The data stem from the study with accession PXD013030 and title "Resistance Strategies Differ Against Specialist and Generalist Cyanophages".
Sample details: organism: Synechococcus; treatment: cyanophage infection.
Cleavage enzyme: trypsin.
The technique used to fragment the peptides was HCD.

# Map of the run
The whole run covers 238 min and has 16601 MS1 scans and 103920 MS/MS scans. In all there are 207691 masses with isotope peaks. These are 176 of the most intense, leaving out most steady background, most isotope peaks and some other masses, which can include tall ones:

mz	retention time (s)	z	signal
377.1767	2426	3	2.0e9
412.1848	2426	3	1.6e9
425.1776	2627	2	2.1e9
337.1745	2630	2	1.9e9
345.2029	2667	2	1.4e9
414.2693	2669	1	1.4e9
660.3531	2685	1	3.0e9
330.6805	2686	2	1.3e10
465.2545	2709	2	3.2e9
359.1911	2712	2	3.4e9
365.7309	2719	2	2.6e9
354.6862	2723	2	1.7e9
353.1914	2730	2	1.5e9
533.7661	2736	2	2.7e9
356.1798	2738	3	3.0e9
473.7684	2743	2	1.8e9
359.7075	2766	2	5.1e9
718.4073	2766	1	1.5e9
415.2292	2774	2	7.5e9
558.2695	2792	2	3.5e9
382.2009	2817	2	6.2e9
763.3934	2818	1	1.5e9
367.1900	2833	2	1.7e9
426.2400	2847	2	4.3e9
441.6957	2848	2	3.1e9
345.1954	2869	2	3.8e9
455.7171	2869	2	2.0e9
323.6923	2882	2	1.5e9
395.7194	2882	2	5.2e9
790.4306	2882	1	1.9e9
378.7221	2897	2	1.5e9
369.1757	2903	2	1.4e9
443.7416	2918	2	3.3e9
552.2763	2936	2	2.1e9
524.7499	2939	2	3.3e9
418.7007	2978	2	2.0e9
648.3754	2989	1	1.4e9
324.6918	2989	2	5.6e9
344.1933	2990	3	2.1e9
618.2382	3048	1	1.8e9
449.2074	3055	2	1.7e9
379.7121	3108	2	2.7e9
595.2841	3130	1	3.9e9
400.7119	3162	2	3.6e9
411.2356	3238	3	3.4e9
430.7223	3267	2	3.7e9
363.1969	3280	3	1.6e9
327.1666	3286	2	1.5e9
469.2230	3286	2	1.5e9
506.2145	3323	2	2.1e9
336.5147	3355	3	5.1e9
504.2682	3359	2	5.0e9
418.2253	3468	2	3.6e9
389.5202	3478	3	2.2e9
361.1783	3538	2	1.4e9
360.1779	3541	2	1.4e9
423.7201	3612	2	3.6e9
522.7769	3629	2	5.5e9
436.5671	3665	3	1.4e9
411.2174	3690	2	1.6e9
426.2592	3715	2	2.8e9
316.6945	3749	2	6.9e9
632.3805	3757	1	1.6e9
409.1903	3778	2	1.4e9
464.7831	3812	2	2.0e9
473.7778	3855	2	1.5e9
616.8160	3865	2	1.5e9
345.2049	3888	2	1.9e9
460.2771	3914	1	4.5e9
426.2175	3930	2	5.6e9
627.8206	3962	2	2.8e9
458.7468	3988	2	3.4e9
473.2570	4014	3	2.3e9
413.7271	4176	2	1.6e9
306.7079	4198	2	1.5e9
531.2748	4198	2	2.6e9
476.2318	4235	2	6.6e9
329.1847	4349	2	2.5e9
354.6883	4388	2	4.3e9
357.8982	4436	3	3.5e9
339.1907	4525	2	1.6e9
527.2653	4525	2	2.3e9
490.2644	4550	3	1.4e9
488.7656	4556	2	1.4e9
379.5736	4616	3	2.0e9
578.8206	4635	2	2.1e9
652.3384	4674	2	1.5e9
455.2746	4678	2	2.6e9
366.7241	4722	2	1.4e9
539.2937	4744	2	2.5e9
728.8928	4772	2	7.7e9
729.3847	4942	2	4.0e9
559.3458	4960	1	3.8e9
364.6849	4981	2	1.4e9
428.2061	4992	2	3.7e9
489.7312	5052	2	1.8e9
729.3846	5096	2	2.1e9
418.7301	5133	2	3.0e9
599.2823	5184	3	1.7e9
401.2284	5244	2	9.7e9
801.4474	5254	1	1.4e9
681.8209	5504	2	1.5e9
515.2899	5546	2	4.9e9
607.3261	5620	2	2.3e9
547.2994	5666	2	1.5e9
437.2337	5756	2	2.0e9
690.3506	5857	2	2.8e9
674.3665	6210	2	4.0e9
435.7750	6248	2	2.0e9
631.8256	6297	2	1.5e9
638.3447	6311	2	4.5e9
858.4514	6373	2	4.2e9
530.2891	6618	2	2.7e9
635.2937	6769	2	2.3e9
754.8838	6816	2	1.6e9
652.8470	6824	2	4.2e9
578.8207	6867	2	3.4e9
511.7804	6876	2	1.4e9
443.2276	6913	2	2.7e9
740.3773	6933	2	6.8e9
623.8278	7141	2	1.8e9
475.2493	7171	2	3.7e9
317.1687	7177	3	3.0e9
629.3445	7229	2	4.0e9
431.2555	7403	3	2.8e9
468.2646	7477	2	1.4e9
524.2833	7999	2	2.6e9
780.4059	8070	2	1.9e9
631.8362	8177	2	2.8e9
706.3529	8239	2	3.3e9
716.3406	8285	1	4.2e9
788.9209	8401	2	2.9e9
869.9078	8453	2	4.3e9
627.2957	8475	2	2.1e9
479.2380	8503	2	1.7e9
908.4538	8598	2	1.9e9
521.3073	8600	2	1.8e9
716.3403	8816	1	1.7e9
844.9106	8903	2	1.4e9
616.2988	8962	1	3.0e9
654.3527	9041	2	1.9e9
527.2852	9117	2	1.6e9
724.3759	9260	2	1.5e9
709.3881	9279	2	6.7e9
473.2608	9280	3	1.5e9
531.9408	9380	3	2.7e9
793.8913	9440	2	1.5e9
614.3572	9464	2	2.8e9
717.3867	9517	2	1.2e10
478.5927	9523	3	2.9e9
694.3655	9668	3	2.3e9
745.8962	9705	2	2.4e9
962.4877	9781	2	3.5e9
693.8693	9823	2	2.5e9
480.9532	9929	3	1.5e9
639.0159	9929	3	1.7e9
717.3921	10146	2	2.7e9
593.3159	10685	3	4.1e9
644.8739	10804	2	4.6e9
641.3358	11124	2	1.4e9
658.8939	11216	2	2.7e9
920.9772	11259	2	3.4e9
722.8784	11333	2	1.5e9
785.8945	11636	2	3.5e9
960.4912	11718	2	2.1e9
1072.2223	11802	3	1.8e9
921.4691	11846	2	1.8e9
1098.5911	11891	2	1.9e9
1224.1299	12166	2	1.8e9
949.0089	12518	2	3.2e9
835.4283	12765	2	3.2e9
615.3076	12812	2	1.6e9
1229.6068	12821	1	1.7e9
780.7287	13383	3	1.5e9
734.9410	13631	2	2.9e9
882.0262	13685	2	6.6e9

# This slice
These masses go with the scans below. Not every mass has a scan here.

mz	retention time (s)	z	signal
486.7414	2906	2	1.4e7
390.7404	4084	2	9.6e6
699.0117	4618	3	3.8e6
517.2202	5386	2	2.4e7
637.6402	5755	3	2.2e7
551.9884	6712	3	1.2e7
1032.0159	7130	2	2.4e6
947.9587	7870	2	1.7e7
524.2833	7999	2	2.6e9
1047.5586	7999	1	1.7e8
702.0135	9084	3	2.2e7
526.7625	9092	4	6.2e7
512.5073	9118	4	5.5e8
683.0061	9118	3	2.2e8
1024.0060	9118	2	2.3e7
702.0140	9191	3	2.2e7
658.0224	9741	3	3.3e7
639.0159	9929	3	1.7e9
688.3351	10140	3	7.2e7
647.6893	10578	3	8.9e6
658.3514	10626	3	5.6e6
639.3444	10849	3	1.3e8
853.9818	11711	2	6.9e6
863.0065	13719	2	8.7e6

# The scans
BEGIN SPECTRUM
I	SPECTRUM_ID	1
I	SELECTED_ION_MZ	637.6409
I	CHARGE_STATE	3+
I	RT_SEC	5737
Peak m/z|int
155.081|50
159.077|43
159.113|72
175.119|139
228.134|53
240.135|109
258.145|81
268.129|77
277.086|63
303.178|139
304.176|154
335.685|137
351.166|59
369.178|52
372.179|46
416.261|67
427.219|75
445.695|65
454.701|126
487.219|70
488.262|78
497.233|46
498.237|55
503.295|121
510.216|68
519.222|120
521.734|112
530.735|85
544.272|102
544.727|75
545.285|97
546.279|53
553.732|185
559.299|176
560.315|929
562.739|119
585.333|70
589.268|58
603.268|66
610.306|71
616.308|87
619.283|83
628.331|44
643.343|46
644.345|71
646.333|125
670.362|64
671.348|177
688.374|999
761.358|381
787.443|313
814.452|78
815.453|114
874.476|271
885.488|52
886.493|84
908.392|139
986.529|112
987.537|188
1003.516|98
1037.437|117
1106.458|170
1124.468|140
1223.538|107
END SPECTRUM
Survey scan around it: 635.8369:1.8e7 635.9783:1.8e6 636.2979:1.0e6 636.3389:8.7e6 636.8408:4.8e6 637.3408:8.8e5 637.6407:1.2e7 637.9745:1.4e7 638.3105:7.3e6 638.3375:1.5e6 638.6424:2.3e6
Top hit: RFPSASDM(ox)ESVQGSIQR [99%]
Ion assignments: 159.077: SA internal, 175.119: y1, 228.134: VQ internal, 240.135: GSI-H2O internal, 258.145: GSI internal, 277.086: M(ox)E internal, 303.178: y2, 304.176: b2, 335.685: y6-H2O^2+, 372.179: b7-H2O^2+, 416.261: y3, 445.695: b8-H2O^2+, 454.701: b8^2+, 488.262: b4, 503.295: y4, 510.216: b9-H2O^2+, 519.222: b9^2+, 553.732: b10-H2O^2+, 559.299: b5, 560.315: y5, 562.739: b10^2+, 603.268: b11-H2O^2+, 616.308: p-CH4SO^3+, 646.333: b6, 670.362: y6-H2O, 671.348: y6-NH3, 688.374: y6, 761.358: b7, 787.443: y7, 874.476: y8, 908.392: b8, 1003.516: y9, 1037.437: b9, 1106.458: b10-H2O, 1124.468: b10, 1223.538: b11

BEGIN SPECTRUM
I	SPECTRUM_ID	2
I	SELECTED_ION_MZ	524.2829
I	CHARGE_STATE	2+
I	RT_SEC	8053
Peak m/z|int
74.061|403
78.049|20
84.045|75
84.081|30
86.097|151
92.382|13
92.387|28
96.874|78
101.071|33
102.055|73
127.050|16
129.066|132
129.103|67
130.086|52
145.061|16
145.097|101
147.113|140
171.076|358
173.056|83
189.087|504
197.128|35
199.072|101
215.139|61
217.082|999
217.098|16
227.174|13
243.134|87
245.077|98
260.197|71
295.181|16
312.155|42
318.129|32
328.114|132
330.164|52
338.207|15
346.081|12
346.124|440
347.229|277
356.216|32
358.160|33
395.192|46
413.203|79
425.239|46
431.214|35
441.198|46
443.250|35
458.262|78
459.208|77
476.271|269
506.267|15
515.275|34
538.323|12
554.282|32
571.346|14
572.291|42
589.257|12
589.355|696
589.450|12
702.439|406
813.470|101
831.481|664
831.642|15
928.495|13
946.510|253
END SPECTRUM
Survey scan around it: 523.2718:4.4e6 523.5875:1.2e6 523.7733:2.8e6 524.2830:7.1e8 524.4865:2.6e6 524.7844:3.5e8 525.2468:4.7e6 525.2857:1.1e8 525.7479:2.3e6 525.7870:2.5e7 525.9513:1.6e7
Top hit: TDEILESLK [99%]
Ion assignments: 74.061: a1, 84.045: immonium E-H2O, 84.081: immonium K-NH3, 86.097: immonium L/I, 102.055: immonium E, 129.103: y1-H2O, 130.086: y1-NH3, 147.113: y1, 189.087: a2, 199.072: b2-H2O, 215.139: EI-CO internal, 217.082: b2, 227.174: IL internal, 243.134: EI internal, 245.077: DE internal, 260.197: y2, 295.181: y5^2+, 312.155: LES-H2O internal, 318.129: a3, 328.114: b3-H2O, 330.164: LES internal, 338.207: EIL-H2O internal, 346.124: b3, 347.229: y3, 356.216: EIL internal, 358.160: DEI internal, 431.214: a4, 441.198: b4-H2O, 443.250: ILES internal, 458.262: y4-H2O, 459.208: b4, 476.271: y4, 515.275: p-H2O^2+, 554.282: b5-H2O, 571.346: y5-H2O, 572.291: b5, 589.355: y5, 702.439: y6, 813.470: y7-H2O, 831.481: y7, 928.495: y8-H2O, 946.510: y8

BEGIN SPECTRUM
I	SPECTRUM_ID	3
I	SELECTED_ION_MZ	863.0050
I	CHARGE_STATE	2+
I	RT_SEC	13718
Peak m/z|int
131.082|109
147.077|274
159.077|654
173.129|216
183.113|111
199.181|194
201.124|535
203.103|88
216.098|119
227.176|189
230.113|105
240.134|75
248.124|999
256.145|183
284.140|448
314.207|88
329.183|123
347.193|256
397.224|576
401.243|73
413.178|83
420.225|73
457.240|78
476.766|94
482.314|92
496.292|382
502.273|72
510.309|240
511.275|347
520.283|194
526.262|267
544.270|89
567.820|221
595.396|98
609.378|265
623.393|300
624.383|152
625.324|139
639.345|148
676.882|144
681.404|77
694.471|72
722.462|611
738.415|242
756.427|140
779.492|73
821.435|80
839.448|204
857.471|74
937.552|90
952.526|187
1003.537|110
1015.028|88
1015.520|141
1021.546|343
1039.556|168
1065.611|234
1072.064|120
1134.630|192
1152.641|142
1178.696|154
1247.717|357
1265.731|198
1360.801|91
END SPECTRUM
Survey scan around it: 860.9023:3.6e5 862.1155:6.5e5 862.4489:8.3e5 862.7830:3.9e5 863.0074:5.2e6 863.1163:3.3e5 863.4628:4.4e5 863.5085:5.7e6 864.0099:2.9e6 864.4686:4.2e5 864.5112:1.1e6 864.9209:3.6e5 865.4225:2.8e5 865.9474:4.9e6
Top hit: LLPWLVGGTGALSIVTGA [99%]
Ion assignments: 147.077: y2, 199.181: a2, 216.098: GGT internal, 227.176: b2, 230.113: y3-H2O, 248.124: y3, 314.207: LSI internal, 329.183: y4-H2O, 347.193: y4, 397.224: LPW internal, 401.243: SIVT internal, 482.314: a4, 496.292: PWLV internal, 510.309: b4, 595.396: a5, 623.393: b5, 694.471: a6, 722.462: b6, 937.552: b9, 1003.537: y12, 1065.611: b11, 1178.696: b12, 1247.717: b13-H2O, 1265.731: b13, 1360.801: b14-H2O

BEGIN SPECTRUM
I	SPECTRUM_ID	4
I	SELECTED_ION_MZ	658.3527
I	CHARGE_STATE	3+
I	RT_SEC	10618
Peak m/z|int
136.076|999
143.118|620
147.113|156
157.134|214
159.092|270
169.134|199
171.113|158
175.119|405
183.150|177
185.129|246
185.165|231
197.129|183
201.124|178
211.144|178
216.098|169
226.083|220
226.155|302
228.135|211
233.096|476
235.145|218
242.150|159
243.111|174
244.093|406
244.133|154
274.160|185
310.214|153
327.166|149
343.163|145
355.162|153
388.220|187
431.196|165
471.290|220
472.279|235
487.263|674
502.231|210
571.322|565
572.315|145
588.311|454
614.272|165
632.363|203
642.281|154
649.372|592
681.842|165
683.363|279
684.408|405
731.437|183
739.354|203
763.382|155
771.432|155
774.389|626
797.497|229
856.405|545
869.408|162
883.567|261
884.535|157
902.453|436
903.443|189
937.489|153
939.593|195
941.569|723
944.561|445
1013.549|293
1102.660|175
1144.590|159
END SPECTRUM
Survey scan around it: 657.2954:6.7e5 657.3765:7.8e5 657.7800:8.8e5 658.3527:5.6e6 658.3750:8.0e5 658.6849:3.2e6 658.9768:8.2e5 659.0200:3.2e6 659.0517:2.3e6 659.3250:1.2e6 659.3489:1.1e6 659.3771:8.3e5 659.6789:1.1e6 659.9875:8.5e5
Top hit: NQGGLGDINYPLVADLK(cm)K [35%]; anything else [65%]
Ion assignments: 136.076: immonium Y, 147.113: y1, 226.083: b2-NH3, 243.111: b2, 471.290: y8^2+, 632.363: y5, 642.281: b7, 731.437: y6, 869.408: b9, 941.569: y8

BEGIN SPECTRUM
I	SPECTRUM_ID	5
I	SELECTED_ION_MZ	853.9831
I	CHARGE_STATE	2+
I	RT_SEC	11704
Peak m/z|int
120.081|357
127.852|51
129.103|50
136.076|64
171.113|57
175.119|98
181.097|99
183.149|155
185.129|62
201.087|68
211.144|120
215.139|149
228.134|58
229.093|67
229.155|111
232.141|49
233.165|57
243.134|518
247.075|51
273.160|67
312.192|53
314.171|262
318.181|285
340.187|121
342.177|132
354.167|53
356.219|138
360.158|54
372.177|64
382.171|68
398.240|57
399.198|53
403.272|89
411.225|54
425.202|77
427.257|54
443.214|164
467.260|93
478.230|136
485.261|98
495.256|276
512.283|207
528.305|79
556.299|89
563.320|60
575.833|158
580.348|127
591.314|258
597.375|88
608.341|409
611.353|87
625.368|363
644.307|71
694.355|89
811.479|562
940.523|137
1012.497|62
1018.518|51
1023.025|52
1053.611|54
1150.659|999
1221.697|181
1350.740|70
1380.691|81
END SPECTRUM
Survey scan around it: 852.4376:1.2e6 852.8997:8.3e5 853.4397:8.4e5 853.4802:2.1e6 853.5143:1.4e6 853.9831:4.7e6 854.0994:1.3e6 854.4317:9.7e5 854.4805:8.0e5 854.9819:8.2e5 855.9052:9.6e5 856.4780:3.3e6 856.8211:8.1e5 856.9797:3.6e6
Top hit: LELEAPIEPGALAGLGR selected as M+1 [99%]
Ion assignments: 175.119: y1, 215.139: a2, 228.134: GLG internal, 232.141: y2, 243.134: b2, 314.171: LEA internal, 340.187: PIE internal, 354.167: ELE-H2O internal, 356.219: b3, 372.177: ELE internal, 411.225: LEAP internal, 443.214: ELEA internal, 467.260: PGALAG internal, 485.261: b4, 528.305: a5, 556.299: b5, 575.833: y12^2+, 611.353: y13^2+, 811.479: y9, 940.523: y10, 1053.611: y11, 1150.659: y12, 1221.697: y13, 1350.740: y14

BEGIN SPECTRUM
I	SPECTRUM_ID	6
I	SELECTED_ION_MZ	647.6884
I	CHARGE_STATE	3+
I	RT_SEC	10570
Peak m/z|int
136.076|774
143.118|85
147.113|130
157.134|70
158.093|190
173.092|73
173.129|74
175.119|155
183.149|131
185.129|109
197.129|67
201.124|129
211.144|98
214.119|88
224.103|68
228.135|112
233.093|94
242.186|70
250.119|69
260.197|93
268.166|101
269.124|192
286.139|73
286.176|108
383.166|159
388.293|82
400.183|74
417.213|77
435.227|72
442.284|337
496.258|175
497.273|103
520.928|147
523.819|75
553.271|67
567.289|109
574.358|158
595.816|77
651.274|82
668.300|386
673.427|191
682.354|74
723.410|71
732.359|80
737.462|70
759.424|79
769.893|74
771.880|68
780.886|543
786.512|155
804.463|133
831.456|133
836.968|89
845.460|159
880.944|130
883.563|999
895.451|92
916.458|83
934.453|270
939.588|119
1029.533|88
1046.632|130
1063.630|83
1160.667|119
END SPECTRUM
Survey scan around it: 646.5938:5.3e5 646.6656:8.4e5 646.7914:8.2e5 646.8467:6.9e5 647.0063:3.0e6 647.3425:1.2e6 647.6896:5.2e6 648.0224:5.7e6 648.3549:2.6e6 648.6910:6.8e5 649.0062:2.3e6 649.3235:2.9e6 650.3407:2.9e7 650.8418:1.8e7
Top hit: (+26)-NQGGLGDINYPLVADLKK [90%]
Ion assignments: 136.076: immonium Y, 147.113: y1, 183.149: PL-CO internal, 211.144: PL internal, 228.135: IN internal, 242.186: LK internal, 269.124: b2, 286.139: LGD internal, 383.166: b4, 388.293: y3, 400.183: GDIN internal, 442.284: y8^2+, 496.258: b5, 523.819: y9^2+, 553.271: b6, 574.358: y5, 651.274: b7-NH3, 668.300: b7, 673.427: y6, 723.410: y13^2+, 786.512: y7, 836.968: y16^2+, 883.563: y8, 1046.632: y9, 1160.667: y10

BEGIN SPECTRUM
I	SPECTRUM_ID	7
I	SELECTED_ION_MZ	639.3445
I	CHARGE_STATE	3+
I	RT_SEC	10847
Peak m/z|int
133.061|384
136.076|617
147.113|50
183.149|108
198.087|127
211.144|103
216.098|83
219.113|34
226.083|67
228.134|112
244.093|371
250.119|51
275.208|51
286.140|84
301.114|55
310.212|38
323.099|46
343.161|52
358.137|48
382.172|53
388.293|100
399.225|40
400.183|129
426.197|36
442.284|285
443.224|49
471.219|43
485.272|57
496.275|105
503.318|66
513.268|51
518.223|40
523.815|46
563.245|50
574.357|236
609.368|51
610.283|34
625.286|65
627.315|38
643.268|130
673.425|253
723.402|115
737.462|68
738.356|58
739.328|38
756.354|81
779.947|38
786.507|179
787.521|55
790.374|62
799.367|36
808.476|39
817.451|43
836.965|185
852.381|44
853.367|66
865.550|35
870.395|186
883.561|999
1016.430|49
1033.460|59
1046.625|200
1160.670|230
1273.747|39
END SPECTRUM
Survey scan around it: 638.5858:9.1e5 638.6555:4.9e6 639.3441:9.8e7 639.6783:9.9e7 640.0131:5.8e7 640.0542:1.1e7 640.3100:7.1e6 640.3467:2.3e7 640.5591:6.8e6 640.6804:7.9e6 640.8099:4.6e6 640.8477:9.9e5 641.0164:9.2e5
Against scan 6, the neutral mass is about 25.03 Da lighter. Shared peaks include that scan's y7, y8, y8^2+, y9, y9^2+, y10, y13^2+ and y16^2+. Moved by the same mass: that scan's b2 to 244.093, b4 to 358.137, b5 to 471.219, b7 to 643.268.
Top hit: N(deam)QGGLGDINYPLVADLKK [90%]; NQ(deam)GGLGDINYPLVADLKK [10%]
Same sequence; the site is what is uncertain.
Ion assignments (best match): 136.076: immonium Y, 147.113: y1, 183.149: PL-CO internal, 211.144: PL internal, 216.098: a2, 226.083: b2-H2O, 228.134: IN internal, 244.093: b2, 275.208: y2, 286.140: LGD internal, 301.114: b3, 310.212: PLV internal, 343.161: DIN internal, 358.137: b4, 388.293: y3, 399.225: LGDI internal, 400.183: GDIN internal, 442.284: y8^2+, 443.224: a5, 471.219: b5, 496.275: PLVAD internal, 503.318: y4, 523.815: y9^2+, 574.357: y5, 643.268: b7, 673.425: y6, 723.402: y13^2+, 739.328: b8-NH3, 756.354: b8, 779.947: y14^2+, 786.507: y7, 836.965: y16^2+, 852.381: b9-H2O, 853.367: b9-NH3, 865.550: y8-H2O, 870.395: b9, 883.561: y8, 1016.430: b10-NH3, 1033.460: b10, 1046.625: y9, 1160.670: y10, 1273.747: y11

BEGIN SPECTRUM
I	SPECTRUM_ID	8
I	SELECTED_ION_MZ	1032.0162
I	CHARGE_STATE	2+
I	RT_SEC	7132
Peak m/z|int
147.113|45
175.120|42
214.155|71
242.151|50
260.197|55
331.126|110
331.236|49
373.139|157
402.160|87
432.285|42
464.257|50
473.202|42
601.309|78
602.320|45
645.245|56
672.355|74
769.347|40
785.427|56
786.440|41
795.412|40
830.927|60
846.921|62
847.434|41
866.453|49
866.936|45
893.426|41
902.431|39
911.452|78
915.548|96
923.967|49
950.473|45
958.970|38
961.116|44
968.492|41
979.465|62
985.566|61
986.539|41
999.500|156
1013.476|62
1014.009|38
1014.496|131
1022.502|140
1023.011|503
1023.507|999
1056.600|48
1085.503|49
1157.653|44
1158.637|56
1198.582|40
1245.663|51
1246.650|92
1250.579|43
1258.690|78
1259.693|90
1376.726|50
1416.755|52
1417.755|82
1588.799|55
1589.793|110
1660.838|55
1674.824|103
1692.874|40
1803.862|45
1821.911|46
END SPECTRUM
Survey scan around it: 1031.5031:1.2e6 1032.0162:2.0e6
Top hit: QIESTQMNTDRPVMTALK [99%]
Ion assignments: 147.113: y1, 214.155: a2, 242.151: b2, 260.197: y2, 331.236: y3, 432.285: y4, 846.921: y15^2+, 893.426: b16-H2O^2+, 902.431: b16^2+, 911.452: y16^2+, 915.548: y8, 950.473: b17-NH3^2+, 958.970: b17^2+, 1023.011: p-H2O^2+, 1023.507: p-NH3^2+, 1245.663: y11, 1376.726: y12, 1588.799: y14-NH3, 1674.824: y15-H2O, 1692.874: y15, 1803.862: b16, 1821.911: y16
Probable second peptide in the scan: TNDAAGDGTTTATVLAHAM(ox)VK (2+, m/z 1031.00): 331.126: b3, 464.257: y4, 473.202: b5, 672.355: y6, 1056.600: y10, 1258.690: y12, 1416.755: y14

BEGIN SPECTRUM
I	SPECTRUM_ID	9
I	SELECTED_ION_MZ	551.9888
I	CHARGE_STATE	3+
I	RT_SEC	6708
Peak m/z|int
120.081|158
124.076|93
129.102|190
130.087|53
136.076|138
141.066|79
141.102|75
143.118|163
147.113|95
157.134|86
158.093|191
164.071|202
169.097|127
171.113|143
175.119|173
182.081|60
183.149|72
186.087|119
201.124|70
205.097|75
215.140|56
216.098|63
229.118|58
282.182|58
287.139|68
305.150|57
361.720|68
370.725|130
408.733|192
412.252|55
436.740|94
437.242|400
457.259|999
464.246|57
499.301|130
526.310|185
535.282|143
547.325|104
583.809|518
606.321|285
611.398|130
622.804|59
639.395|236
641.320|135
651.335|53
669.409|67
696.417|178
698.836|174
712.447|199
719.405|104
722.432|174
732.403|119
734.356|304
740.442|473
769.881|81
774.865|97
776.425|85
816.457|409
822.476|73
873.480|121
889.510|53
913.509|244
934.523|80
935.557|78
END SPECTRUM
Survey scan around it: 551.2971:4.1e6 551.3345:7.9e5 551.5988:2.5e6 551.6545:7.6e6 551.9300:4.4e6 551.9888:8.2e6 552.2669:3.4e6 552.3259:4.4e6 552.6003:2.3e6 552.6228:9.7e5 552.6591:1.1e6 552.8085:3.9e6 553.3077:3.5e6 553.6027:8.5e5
Top hit: RLAAGGITPPIAATTSR selected as M+1 [99%]
Ion assignments: 143.118: GI-CO internal, 158.093: y1-NH3, 171.113: GI internal, 175.119: y1, 186.087: AGG internal, 215.140: IT internal, 282.182: PIA internal, 361.720: b8-H2O^2+, 370.725: b8^2+, 408.733: y8^2+, 457.259: y9^2+, 464.246: y4, 526.310: b6, 535.282: y5, 606.321: y6, 611.398: a7, 639.395: b7, 712.447: a8, 719.405: y7, 722.432: b8-H2O, 740.442: b8, 816.457: y8, 913.509: y9

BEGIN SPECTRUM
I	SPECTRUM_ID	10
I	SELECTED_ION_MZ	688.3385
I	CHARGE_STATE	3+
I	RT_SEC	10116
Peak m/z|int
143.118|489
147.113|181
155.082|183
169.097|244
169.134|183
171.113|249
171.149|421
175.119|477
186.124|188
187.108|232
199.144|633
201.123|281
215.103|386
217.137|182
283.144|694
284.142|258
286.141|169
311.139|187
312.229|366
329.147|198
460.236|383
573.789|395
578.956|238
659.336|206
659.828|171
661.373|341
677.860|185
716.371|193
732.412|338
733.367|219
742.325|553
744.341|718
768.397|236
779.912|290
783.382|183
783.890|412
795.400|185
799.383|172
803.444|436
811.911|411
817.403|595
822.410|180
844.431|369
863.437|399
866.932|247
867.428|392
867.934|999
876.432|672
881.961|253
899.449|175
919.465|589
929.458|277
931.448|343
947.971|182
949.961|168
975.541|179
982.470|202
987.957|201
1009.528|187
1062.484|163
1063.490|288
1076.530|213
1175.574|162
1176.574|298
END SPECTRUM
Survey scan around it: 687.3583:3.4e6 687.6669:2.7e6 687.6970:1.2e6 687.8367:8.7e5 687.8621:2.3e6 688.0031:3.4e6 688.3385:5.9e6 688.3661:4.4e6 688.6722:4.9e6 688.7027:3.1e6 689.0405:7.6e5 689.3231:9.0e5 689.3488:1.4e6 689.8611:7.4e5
Top hit: VDNPATFELFGKP(ox)GHFDR [65%]; VDNPATFELFGKPGH(ox)FDR [5%]; anything else [30%]
Same sequence; the site is what is uncertain.
Ion assignments (best match): 175.119: y1, 187.108: a2, 215.103: b2, 311.139: b3-H2O, 329.147: b3, 578.956: y15^3+, 659.828: y11^2+, 733.367: y12^2+, 744.341: y6, 783.890: y13^2+, 867.934: y15^2+, 929.458: y8, 982.470: y17^2+, 1076.530: y9

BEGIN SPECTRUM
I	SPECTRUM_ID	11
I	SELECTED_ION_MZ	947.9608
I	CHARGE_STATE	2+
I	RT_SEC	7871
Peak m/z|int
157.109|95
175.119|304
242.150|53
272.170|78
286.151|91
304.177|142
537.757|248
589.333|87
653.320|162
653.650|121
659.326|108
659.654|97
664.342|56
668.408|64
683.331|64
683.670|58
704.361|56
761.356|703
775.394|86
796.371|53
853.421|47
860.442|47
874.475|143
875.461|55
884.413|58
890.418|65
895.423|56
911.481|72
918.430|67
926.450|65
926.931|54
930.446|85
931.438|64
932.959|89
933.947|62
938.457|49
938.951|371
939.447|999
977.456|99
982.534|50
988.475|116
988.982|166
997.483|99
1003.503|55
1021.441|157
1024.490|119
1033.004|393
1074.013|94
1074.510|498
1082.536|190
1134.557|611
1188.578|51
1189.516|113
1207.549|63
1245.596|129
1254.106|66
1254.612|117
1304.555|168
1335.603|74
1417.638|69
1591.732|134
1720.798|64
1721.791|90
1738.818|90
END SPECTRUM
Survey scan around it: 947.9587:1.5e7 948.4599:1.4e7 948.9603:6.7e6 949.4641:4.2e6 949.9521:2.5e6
Compared with scan 1, the neutral mass is about 15.99 Da lighter. Shared peaks include that scan's b2, b7, y1 and y8. Shifted by that mass: that scan's b9 to 1021.441, b11 to 1207.549.
Top hit: RFPSASDMESVQGSIQR [99%]
Ion assignments: 157.109: y1-H2O, 175.119: y1, 242.150: IQ internal, 286.151: y2-NH3, 304.177: b2, 761.356: b7, 796.371: y15^2+, 874.475: y8, 938.951: p-H2O^2+, 939.447: p-NH3^2+, 1021.441: b9, 1134.557: y10, 1207.549: b11, 1335.603: b12, 1591.732: y15, 1720.798: b16, 1721.791: y16-NH3, 1738.818: y16

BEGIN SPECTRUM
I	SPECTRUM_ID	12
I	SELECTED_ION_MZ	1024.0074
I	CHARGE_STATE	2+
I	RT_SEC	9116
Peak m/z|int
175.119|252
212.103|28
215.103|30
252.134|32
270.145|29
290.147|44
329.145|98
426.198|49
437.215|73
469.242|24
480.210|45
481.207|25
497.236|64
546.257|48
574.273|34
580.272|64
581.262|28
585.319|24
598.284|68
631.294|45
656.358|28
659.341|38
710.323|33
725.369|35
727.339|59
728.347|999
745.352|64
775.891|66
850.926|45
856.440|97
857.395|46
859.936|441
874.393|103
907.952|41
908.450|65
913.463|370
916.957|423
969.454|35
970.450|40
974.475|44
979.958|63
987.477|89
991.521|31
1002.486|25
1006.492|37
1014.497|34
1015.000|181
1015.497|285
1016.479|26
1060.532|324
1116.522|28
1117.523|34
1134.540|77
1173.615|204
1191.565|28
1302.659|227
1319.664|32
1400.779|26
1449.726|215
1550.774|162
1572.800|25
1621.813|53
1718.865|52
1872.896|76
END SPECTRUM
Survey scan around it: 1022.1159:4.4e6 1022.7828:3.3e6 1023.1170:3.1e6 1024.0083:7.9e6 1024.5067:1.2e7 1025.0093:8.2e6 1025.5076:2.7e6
Top hit: VDNPATFELFGKPGHFDR [99%]
Ion assignments: 175.119: y1, 212.103: NP internal, 215.103: b2, 252.134: PAT-H2O internal, 270.145: PAT internal, 290.147: y2, 329.145: b3, 426.198: b4, 437.215: y3, 469.242: a5, 480.210: b5-NH3, 497.236: b5, 546.257: PATFE internal, 574.273: y4, 580.272: b6-H2O, 581.262: b6-NH3, 598.284: b6, 631.294: y5, 659.341: PATFEL internal, 725.369: y12^2+, 727.339: b7-H2O, 728.347: y6, 745.352: b7, 775.891: y13^2+, 850.926: y15-H2O^2+, 856.440: y7, 859.936: y15^2+, 874.393: b8, 907.952: y16-H2O^2+, 908.450: y16-NH3^2+, 913.463: y8, 916.957: y16^2+, 970.450: b9-NH3, 974.475: y17^2+, 987.477: b9, 1015.000: p-H2O^2+, 1015.497: p-NH3^2+, 1060.532: y9, 1117.523: b10-NH3, 1134.540: b10, 1173.615: y10, 1191.565: b11, 1302.659: y11, 1319.664: b12, 1449.726: y12, 1550.774: y13, 1621.813: y14, 1718.865: y15, 1872.896: b17

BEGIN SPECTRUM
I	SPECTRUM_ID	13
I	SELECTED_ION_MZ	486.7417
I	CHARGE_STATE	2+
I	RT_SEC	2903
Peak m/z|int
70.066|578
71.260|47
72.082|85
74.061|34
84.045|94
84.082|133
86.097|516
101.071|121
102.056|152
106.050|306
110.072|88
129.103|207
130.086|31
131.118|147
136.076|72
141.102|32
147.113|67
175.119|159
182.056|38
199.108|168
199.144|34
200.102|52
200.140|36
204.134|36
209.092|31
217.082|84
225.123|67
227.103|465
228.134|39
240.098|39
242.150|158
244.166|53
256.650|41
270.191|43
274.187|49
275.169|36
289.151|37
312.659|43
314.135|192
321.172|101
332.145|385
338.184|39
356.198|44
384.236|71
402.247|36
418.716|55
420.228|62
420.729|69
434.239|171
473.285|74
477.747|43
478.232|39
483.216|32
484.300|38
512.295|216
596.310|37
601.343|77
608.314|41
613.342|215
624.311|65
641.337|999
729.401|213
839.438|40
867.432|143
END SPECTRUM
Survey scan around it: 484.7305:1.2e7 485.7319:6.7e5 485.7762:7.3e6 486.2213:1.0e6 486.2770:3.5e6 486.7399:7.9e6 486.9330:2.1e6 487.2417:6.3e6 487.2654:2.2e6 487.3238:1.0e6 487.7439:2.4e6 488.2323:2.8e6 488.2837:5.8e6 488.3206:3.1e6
Top hit: RLNQEPES [95%]
Ion assignments: 70.066: immonium P, 84.045: immonium E-H2O, 86.097: immonium L/I, 101.071: immonium Q, 102.056: immonium E, 106.050: y1, 199.108: EP-CO internal, 200.140: LN-CO internal, 209.092: EP-H2O internal, 217.082: y2-H2O, 227.103: EP internal, 228.134: LN internal, 256.650: b4^2+, 270.191: b2, 312.659: b5-NH3^2+, 314.135: y3-H2O, 321.172: b5^2+, 332.145: y3, 384.236: b3, 478.232: p-NH3^2+, 484.300: a4, 512.295: b4, 613.342: a5, 624.311: b5-NH3, 641.337: b5, 839.438: a7, 867.432: b7

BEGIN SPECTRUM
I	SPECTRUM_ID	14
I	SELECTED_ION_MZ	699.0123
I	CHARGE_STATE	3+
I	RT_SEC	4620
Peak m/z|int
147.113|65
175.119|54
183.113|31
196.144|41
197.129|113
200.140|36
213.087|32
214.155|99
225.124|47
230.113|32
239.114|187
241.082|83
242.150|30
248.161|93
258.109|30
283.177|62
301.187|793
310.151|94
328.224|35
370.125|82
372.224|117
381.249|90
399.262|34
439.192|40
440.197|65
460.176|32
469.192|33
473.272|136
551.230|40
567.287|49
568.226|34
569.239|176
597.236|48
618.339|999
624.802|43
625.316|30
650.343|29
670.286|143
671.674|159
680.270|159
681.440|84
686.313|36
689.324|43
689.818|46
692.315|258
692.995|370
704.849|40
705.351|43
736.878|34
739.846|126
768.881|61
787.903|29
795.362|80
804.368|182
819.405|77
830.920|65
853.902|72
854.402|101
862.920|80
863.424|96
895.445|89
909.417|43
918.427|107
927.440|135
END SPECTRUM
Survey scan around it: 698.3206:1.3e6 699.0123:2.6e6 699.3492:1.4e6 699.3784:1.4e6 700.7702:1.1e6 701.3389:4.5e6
Against scan 8, the neutral mass is about 32.00 Da heavier. Recurring here: that scan's b2 and y1. Shifted by that mass, divided by the ion's charge: that scan's y15^2+ to 862.920, y16^2+ to 927.440.
Top hit: QIESTQM(ox)NTDRPVM(ox)TALK [90%]
Ion assignments: 147.113: y1, 214.155: a2, 225.124: b2-NH3, 242.150: b2, 704.849: y12^2+, 705.351: y12^2+ iso1, 736.878: y13-CH4SO^2+, 768.881: y13^2+, 819.405: y14^2+, 830.920: y15-CH4SO^2+, 854.402: y15-NH3^2+, 862.920: y15^2+, 863.424: y15^2+ iso1, 895.445: y16-CH4SO^2+, 909.417: b16-H2O^2+, 927.440: y16^2+

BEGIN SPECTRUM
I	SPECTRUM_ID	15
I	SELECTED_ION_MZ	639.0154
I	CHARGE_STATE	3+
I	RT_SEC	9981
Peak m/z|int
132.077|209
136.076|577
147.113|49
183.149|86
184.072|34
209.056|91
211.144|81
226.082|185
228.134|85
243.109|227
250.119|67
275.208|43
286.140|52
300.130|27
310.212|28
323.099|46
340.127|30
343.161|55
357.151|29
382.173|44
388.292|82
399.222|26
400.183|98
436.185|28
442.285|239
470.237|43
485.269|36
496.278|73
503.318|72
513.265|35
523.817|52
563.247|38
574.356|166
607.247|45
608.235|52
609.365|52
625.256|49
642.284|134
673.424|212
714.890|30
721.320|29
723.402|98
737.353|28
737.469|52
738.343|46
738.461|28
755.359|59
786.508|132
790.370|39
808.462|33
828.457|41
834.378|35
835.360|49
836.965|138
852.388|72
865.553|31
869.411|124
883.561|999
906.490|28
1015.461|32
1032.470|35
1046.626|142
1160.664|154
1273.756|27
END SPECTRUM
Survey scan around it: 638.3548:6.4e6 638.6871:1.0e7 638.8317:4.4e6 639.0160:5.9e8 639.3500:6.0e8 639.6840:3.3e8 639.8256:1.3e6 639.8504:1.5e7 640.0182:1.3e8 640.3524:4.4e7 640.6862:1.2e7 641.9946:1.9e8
Relative to scan 7, the neutral mass is about 0.99 Da lighter. Recurring here: that scan's y8, y8^2+, y9, y9^2+, y10, y11, y13^2+ and y16^2+. Shifted by that mass: that scan's b2 to 243.109, b3 to 300.130, b4 to 357.151, b5 to 470.237, b7 to 642.284.
Top hit: NQGGLGDINYPLVADLKK [99%]
Ion assignments: 136.076: immonium Y, 147.113: y1, 183.149: PL-CO internal, 211.144: PL internal, 226.082: b2-NH3, 228.134: IN internal, 243.109: b2, 275.208: y2, 286.140: LGD internal, 300.130: b3, 310.212: PLV internal, 340.127: b4-NH3, 343.161: DIN internal, 357.151: b4, 388.292: y3, 399.222: LGDI internal, 400.183: GDIN internal, 442.285: y8^2+, 470.237: b5, 496.278: PLVAD internal, 503.318: y4, 523.817: y9^2+, 574.356: y5, 609.365: PLVADL internal, 625.256: b7-NH3, 642.284: b7, 673.424: y6, 714.890: y13-NH3^2+, 723.402: y13^2+, 737.353: b8-H2O, 738.343: b8-NH3, 786.508: y7, 808.462: y15^2+, 828.457: y16-NH3^2+, 836.965: y16^2+, 852.388: b9-NH3, 865.553: y8-H2O, 869.411: b9, 883.561: y8, 1032.470: b10, 1046.626: y9, 1160.664: y10, 1273.756: y11

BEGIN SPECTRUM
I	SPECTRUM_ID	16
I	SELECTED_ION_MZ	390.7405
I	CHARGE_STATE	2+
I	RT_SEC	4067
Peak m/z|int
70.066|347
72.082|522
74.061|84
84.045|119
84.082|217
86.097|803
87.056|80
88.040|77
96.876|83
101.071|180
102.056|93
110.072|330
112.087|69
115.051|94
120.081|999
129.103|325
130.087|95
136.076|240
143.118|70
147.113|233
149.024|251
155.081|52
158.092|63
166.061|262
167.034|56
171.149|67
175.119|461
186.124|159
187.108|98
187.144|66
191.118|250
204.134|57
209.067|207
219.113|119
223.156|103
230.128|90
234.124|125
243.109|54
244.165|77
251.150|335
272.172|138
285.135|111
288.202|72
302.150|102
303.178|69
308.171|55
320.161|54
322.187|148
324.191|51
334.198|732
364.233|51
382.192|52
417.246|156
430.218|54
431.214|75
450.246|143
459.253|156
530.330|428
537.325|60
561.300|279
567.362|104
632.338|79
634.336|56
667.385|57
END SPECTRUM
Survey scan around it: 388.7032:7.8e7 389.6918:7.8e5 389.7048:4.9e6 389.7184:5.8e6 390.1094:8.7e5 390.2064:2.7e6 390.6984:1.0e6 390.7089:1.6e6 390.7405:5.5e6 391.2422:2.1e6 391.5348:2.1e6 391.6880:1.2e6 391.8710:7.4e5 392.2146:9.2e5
Top hit: unassigned

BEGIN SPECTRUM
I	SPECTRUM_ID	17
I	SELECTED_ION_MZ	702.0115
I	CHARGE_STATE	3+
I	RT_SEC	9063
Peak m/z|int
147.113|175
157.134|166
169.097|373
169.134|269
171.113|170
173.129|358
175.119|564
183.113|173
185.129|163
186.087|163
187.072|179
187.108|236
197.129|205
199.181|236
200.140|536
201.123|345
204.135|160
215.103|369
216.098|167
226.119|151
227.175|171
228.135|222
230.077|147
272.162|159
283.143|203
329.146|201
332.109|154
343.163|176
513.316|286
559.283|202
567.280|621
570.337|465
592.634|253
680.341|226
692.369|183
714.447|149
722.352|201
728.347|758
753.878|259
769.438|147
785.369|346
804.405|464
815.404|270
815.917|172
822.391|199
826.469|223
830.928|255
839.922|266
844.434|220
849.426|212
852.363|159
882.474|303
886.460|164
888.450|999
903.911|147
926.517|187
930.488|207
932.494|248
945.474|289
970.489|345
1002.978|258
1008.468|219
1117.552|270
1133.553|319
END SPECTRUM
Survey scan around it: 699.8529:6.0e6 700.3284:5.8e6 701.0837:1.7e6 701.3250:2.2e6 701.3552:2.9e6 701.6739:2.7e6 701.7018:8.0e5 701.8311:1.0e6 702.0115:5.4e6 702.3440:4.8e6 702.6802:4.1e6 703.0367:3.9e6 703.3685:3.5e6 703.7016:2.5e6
Compared with scan 12, the neutral mass is about 57.01 Da heavier. Shared peaks include scan 12's b2, b3, y1 and y6. Shifted by that mass, divided by the ion's charge: scan 12's y8 to 970.489, y9 to 1117.552, y12^2+ to 753.878, y13^2+ to 804.405, y15^2+ to 888.450.
Top hit: VDNPATFELFGK(cam)PGHFDR [60%]; VDNPATFELFGKPGH(cam)FDR [10%]; anything else [30%]
Same sequence; the site is what is uncertain.
Ion assignments (best match): 175.119: y1, 187.108: a2, 215.103: b2, 329.146: b3, 559.283: y9^2+, 592.634: y15^3+, 680.341: y11^2+, 728.347: y6, 753.878: y12^2+, 804.405: y13^2+, 839.922: y14^2+, 888.450: y15^2+, 945.474: y16^2+, 970.489: y8, 1002.978: y17^2+, 1117.552: y9

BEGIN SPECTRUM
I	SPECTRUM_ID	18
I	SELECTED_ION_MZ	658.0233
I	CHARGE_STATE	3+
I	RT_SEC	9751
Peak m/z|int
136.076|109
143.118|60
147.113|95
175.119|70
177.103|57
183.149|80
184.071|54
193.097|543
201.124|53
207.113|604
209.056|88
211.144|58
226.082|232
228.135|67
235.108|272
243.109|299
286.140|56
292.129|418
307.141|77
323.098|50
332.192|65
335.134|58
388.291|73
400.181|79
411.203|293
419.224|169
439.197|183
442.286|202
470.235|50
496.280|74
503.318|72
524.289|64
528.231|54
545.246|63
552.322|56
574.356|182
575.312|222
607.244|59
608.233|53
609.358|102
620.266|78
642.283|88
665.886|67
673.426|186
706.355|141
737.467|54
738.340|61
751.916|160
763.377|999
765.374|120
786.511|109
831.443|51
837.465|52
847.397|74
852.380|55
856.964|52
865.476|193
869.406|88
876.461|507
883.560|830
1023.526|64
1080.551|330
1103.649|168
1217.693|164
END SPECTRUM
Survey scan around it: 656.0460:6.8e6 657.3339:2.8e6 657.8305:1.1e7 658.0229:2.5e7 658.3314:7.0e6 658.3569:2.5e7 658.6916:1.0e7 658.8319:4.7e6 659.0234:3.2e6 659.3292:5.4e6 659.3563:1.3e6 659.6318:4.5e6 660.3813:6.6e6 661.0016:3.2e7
Top hit: no reliable match

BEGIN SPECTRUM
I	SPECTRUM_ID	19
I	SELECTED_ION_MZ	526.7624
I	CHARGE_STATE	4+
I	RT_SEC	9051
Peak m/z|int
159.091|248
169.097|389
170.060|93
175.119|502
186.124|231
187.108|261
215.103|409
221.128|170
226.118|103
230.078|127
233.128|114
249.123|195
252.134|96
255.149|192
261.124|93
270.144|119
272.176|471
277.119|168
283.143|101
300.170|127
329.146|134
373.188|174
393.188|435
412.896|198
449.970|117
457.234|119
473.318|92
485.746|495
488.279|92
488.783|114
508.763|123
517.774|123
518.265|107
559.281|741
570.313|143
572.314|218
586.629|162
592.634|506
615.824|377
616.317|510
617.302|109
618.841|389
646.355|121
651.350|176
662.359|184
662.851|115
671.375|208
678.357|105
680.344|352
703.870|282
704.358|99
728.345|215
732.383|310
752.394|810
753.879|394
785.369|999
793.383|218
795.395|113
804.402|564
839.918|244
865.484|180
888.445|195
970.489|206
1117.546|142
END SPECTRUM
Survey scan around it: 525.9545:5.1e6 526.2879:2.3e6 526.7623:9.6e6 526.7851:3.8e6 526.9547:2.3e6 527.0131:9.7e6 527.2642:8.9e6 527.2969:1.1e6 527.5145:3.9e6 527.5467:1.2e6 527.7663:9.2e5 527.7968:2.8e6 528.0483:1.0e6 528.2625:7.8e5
Compared with scan 12, this peptide measures about 57.02 Da heavier. The peaks in common include scan 12's b2, b3 and y1. Moved by the same mass, divided by the ion's charge: scan 12's y6 to 785.369, y8 to 970.489, y9 to 1117.546, y12^2+ to 753.879, y13^2+ to 804.402.
Top hit: VDNPATFELFGKPGH(cam)FDR [60%]; VDNPATFELFGKPGHFD(cam)R [10%]; anything else [30%]
Same sequence; the site is what is uncertain.
Ion assignments (best match): 169.097: PA internal, 175.119: y1, 186.124: GK internal, 187.108: a2, 215.103: b2, 221.128: TF-CO internal, 230.078: DN internal, 249.123: TF internal, 252.134: PAT-H2O internal, 270.144: PAT internal, 277.119: FE internal, 283.143: NPA internal, 329.146: b3, 373.188: y9^3+, 393.188: y6^2+, 457.234: y7^2+, 485.746: y8^2+, 559.281: y9^2+, 592.634: y15^3+, 615.824: y10^2+, 680.344: y11^2+, 753.879: y12^2+, 785.369: y6, 795.395: y13-H2O^2+, 804.402: y13^2+, 839.918: y14^2+, 888.445: y15^2+, 970.489: y8, 1117.546: y9

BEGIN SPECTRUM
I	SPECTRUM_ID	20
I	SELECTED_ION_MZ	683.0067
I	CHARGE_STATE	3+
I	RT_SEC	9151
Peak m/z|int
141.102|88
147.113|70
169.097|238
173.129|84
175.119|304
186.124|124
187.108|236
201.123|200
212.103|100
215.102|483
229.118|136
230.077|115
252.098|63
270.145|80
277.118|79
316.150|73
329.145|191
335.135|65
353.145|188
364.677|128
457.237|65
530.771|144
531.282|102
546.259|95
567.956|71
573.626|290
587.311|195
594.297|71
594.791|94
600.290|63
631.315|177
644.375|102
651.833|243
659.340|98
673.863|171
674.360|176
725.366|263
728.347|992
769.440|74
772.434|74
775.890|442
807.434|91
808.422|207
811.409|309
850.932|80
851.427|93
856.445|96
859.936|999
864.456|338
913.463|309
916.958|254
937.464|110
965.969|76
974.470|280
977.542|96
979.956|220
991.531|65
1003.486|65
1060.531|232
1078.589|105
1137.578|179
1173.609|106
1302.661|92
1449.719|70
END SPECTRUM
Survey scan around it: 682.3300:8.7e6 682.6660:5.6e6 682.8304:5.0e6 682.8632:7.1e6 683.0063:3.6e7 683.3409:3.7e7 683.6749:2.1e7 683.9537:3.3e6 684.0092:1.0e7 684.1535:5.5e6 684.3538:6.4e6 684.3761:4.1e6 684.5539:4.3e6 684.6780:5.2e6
Same neutral mass as scan 12, at another charge. The peaks in common include that scan's y10, y11, y12, y12^2+, y13^2+, y15^2+, y16^2+ and y17^2+.
Top hit: VDNPATFELFGKPGHFDR [99%]
Ion assignments: 141.102: PA-CO internal, 169.097: PA internal, 175.119: y1, 186.124: GK internal, 187.108: a2, 212.103: NP internal, 215.102: b2, 230.077: DN internal, 270.145: PAT internal, 277.118: FE internal, 316.150: y5^2+, 329.145: b3, 364.677: y6^2+, 457.237: y8^2+, 530.771: y9^2+, 546.259: PATFE internal, 573.626: y15^3+, 587.311: y10^2+, 651.833: y11^2+, 659.340: PATFEL internal, 725.366: y12^2+, 728.347: y6, 775.890: y13^2+, 811.409: y14^2+, 850.932: y15-H2O^2+, 851.427: y15-NH3^2+, 856.445: y7, 859.936: y15^2+, 913.463: y8, 916.958: y16^2+, 974.470: y17^2+, 1060.531: y9, 1173.609: y10, 1302.661: y11, 1449.719: y12

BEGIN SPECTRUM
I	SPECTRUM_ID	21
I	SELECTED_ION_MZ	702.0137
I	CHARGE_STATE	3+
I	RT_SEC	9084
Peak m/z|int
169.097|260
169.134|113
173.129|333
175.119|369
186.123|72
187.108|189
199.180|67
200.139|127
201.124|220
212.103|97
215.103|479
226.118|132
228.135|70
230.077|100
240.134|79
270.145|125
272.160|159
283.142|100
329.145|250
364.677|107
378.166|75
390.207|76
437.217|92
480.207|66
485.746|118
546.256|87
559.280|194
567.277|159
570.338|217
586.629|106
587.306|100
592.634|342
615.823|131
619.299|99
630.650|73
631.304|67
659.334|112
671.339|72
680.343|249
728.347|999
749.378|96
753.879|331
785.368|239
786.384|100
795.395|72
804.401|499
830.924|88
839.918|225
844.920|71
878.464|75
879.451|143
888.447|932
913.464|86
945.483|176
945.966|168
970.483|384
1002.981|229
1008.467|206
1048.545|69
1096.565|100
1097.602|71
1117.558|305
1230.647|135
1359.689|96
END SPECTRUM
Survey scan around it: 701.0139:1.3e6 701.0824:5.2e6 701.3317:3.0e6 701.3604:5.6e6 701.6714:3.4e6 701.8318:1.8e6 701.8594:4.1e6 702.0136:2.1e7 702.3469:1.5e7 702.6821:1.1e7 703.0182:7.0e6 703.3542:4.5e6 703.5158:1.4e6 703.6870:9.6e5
Relative to scan 12, this peptide measures about 57.02 Da heavier. Shared peaks include that scan's b2, b3, y1, y3 and y6. Shifted by that mass: scan 12's y7 to 913.464, y8 to 970.483, y9 to 1117.558, y10 to 1230.647, y11 to 1359.689.
Top hit: VDNPATFELFGK(cam)PGHFDR [75%]; anything else [25%]
Ion assignments: 169.097: PA internal, 175.119: y1, 187.108: a2, 212.103: NP internal, 215.103: b2, 230.077: DN internal, 270.145: PAT internal, 283.142: NPA internal, 329.145: b3, 364.677: y6^2+, 378.166: TFE internal, 437.217: y3, 480.207: b5-NH3, 485.746: y8^2+, 546.256: PATFE internal, 559.280: y9^2+, 592.634: y15^3+, 615.823: y10^2+, 630.650: y16^3+, 671.339: y11-H2O^2+, 680.343: y11^2+, 728.347: y6, 753.879: y12^2+, 795.395: y13-H2O^2+, 804.401: y13^2+, 830.924: y14-H2O^2+, 839.918: y14^2+, 879.451: y15-H2O^2+, 888.447: y15^2+, 913.464: y7, 970.483: y8, 1002.981: y17^2+, 1117.558: y9, 1230.647: y10, 1359.689: y11

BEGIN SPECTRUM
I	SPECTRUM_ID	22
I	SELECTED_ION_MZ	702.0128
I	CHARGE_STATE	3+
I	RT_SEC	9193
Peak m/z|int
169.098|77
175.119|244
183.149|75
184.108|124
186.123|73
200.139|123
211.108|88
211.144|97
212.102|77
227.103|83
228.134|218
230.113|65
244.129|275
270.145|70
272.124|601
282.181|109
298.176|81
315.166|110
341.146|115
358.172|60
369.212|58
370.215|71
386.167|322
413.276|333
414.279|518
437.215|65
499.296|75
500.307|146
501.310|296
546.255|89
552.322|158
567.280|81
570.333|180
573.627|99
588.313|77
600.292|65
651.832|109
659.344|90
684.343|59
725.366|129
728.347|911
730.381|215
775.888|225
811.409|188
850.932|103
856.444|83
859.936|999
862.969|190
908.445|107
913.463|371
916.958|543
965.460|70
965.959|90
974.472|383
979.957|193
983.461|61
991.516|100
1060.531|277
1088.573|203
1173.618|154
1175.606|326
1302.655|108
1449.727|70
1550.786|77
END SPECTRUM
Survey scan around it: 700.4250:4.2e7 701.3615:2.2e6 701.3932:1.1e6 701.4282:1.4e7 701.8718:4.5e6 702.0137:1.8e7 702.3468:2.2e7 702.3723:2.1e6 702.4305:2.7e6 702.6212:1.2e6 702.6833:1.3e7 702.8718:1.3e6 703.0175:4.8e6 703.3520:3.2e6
Against scan 12, the neutral mass is about 57.02 Da heavier. The peaks in common include scan 12's y11, y12, y12^2+, y13, y13^2+, y15^2+, y16^2+ and y17^2+. Shifted by that mass: that scan's b2 to 272.124, b3 to 386.167.
Top hit: (cam)-VDNPATFELFGKPGHFDR [80%]; anything else [20%]
Ion assignments: 169.098: PA internal, 175.119: y1, 184.108: NP-CO internal, 186.123: GK internal, 212.102: NP internal, 244.129: a2, 270.145: PAT internal, 272.124: b2, 358.172: a3, 386.167: b3, 437.215: y3, 546.255: PATFE internal, 573.627: y15^3+, 651.832: y11^2+, 659.344: PATFEL internal, 725.366: y12^2+, 728.347: y6, 775.888: y13^2+, 811.409: y14^2+, 850.932: y15-H2O^2+, 856.444: y7, 859.936: y15^2+, 908.445: y16-NH3^2+, 913.463: y8, 916.958: y16^2+, 965.460: b17^2+, 965.959: y17-NH3^2+, 974.472: y17^2+, 1060.531: y9, 1173.618: y10, 1302.655: y11, 1449.727: y12, 1550.786: y13

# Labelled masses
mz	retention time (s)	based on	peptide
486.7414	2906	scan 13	RLNQEPES
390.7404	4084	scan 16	unlabelled
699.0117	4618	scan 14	QIESTQM(ox)NTDRPVM(ox)TALK
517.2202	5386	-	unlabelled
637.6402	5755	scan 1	RFPSASDM(ox)ESVQGSIQR
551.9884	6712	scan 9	RLAAGGITPPIAATTSR selected as M+1
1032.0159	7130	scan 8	QIESTQMNTDRPVMTALK
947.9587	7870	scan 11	RFPSASDMESVQGSIQR
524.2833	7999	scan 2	TDEILESLK
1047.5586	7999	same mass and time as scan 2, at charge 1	TDEILESLK
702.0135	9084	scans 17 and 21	VDNPATFELFGK(cam)PGHFDR (uncertain)
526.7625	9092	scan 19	VDNPATFELFGKPGH(cam)FDR (uncertain)
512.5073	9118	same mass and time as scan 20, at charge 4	VDNPATFELFGKPGHFDR
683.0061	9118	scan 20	VDNPATFELFGKPGHFDR
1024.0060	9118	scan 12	VDNPATFELFGKPGHFDR
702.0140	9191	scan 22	(cam)-VDNPATFELFGKPGHFDR (uncertain)
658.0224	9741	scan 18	unlabelled
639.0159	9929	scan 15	NQGGLGDINYPLVADLKK
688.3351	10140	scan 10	VDNPATFELFGKP(ox)GHFDR (uncertain)
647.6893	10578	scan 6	(+26)-NQGGLGDINYPLVADLKK
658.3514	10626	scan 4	NQGGLGDINYPLVADLK(cm)K (only a guess)
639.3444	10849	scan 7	N(deam)QGGLGDINYPLVADLKK (site uncertain)
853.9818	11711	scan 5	LELEAPIEPGALAGLGR selected as M+1
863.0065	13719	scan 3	LLPWLVGGTGALSIVTGA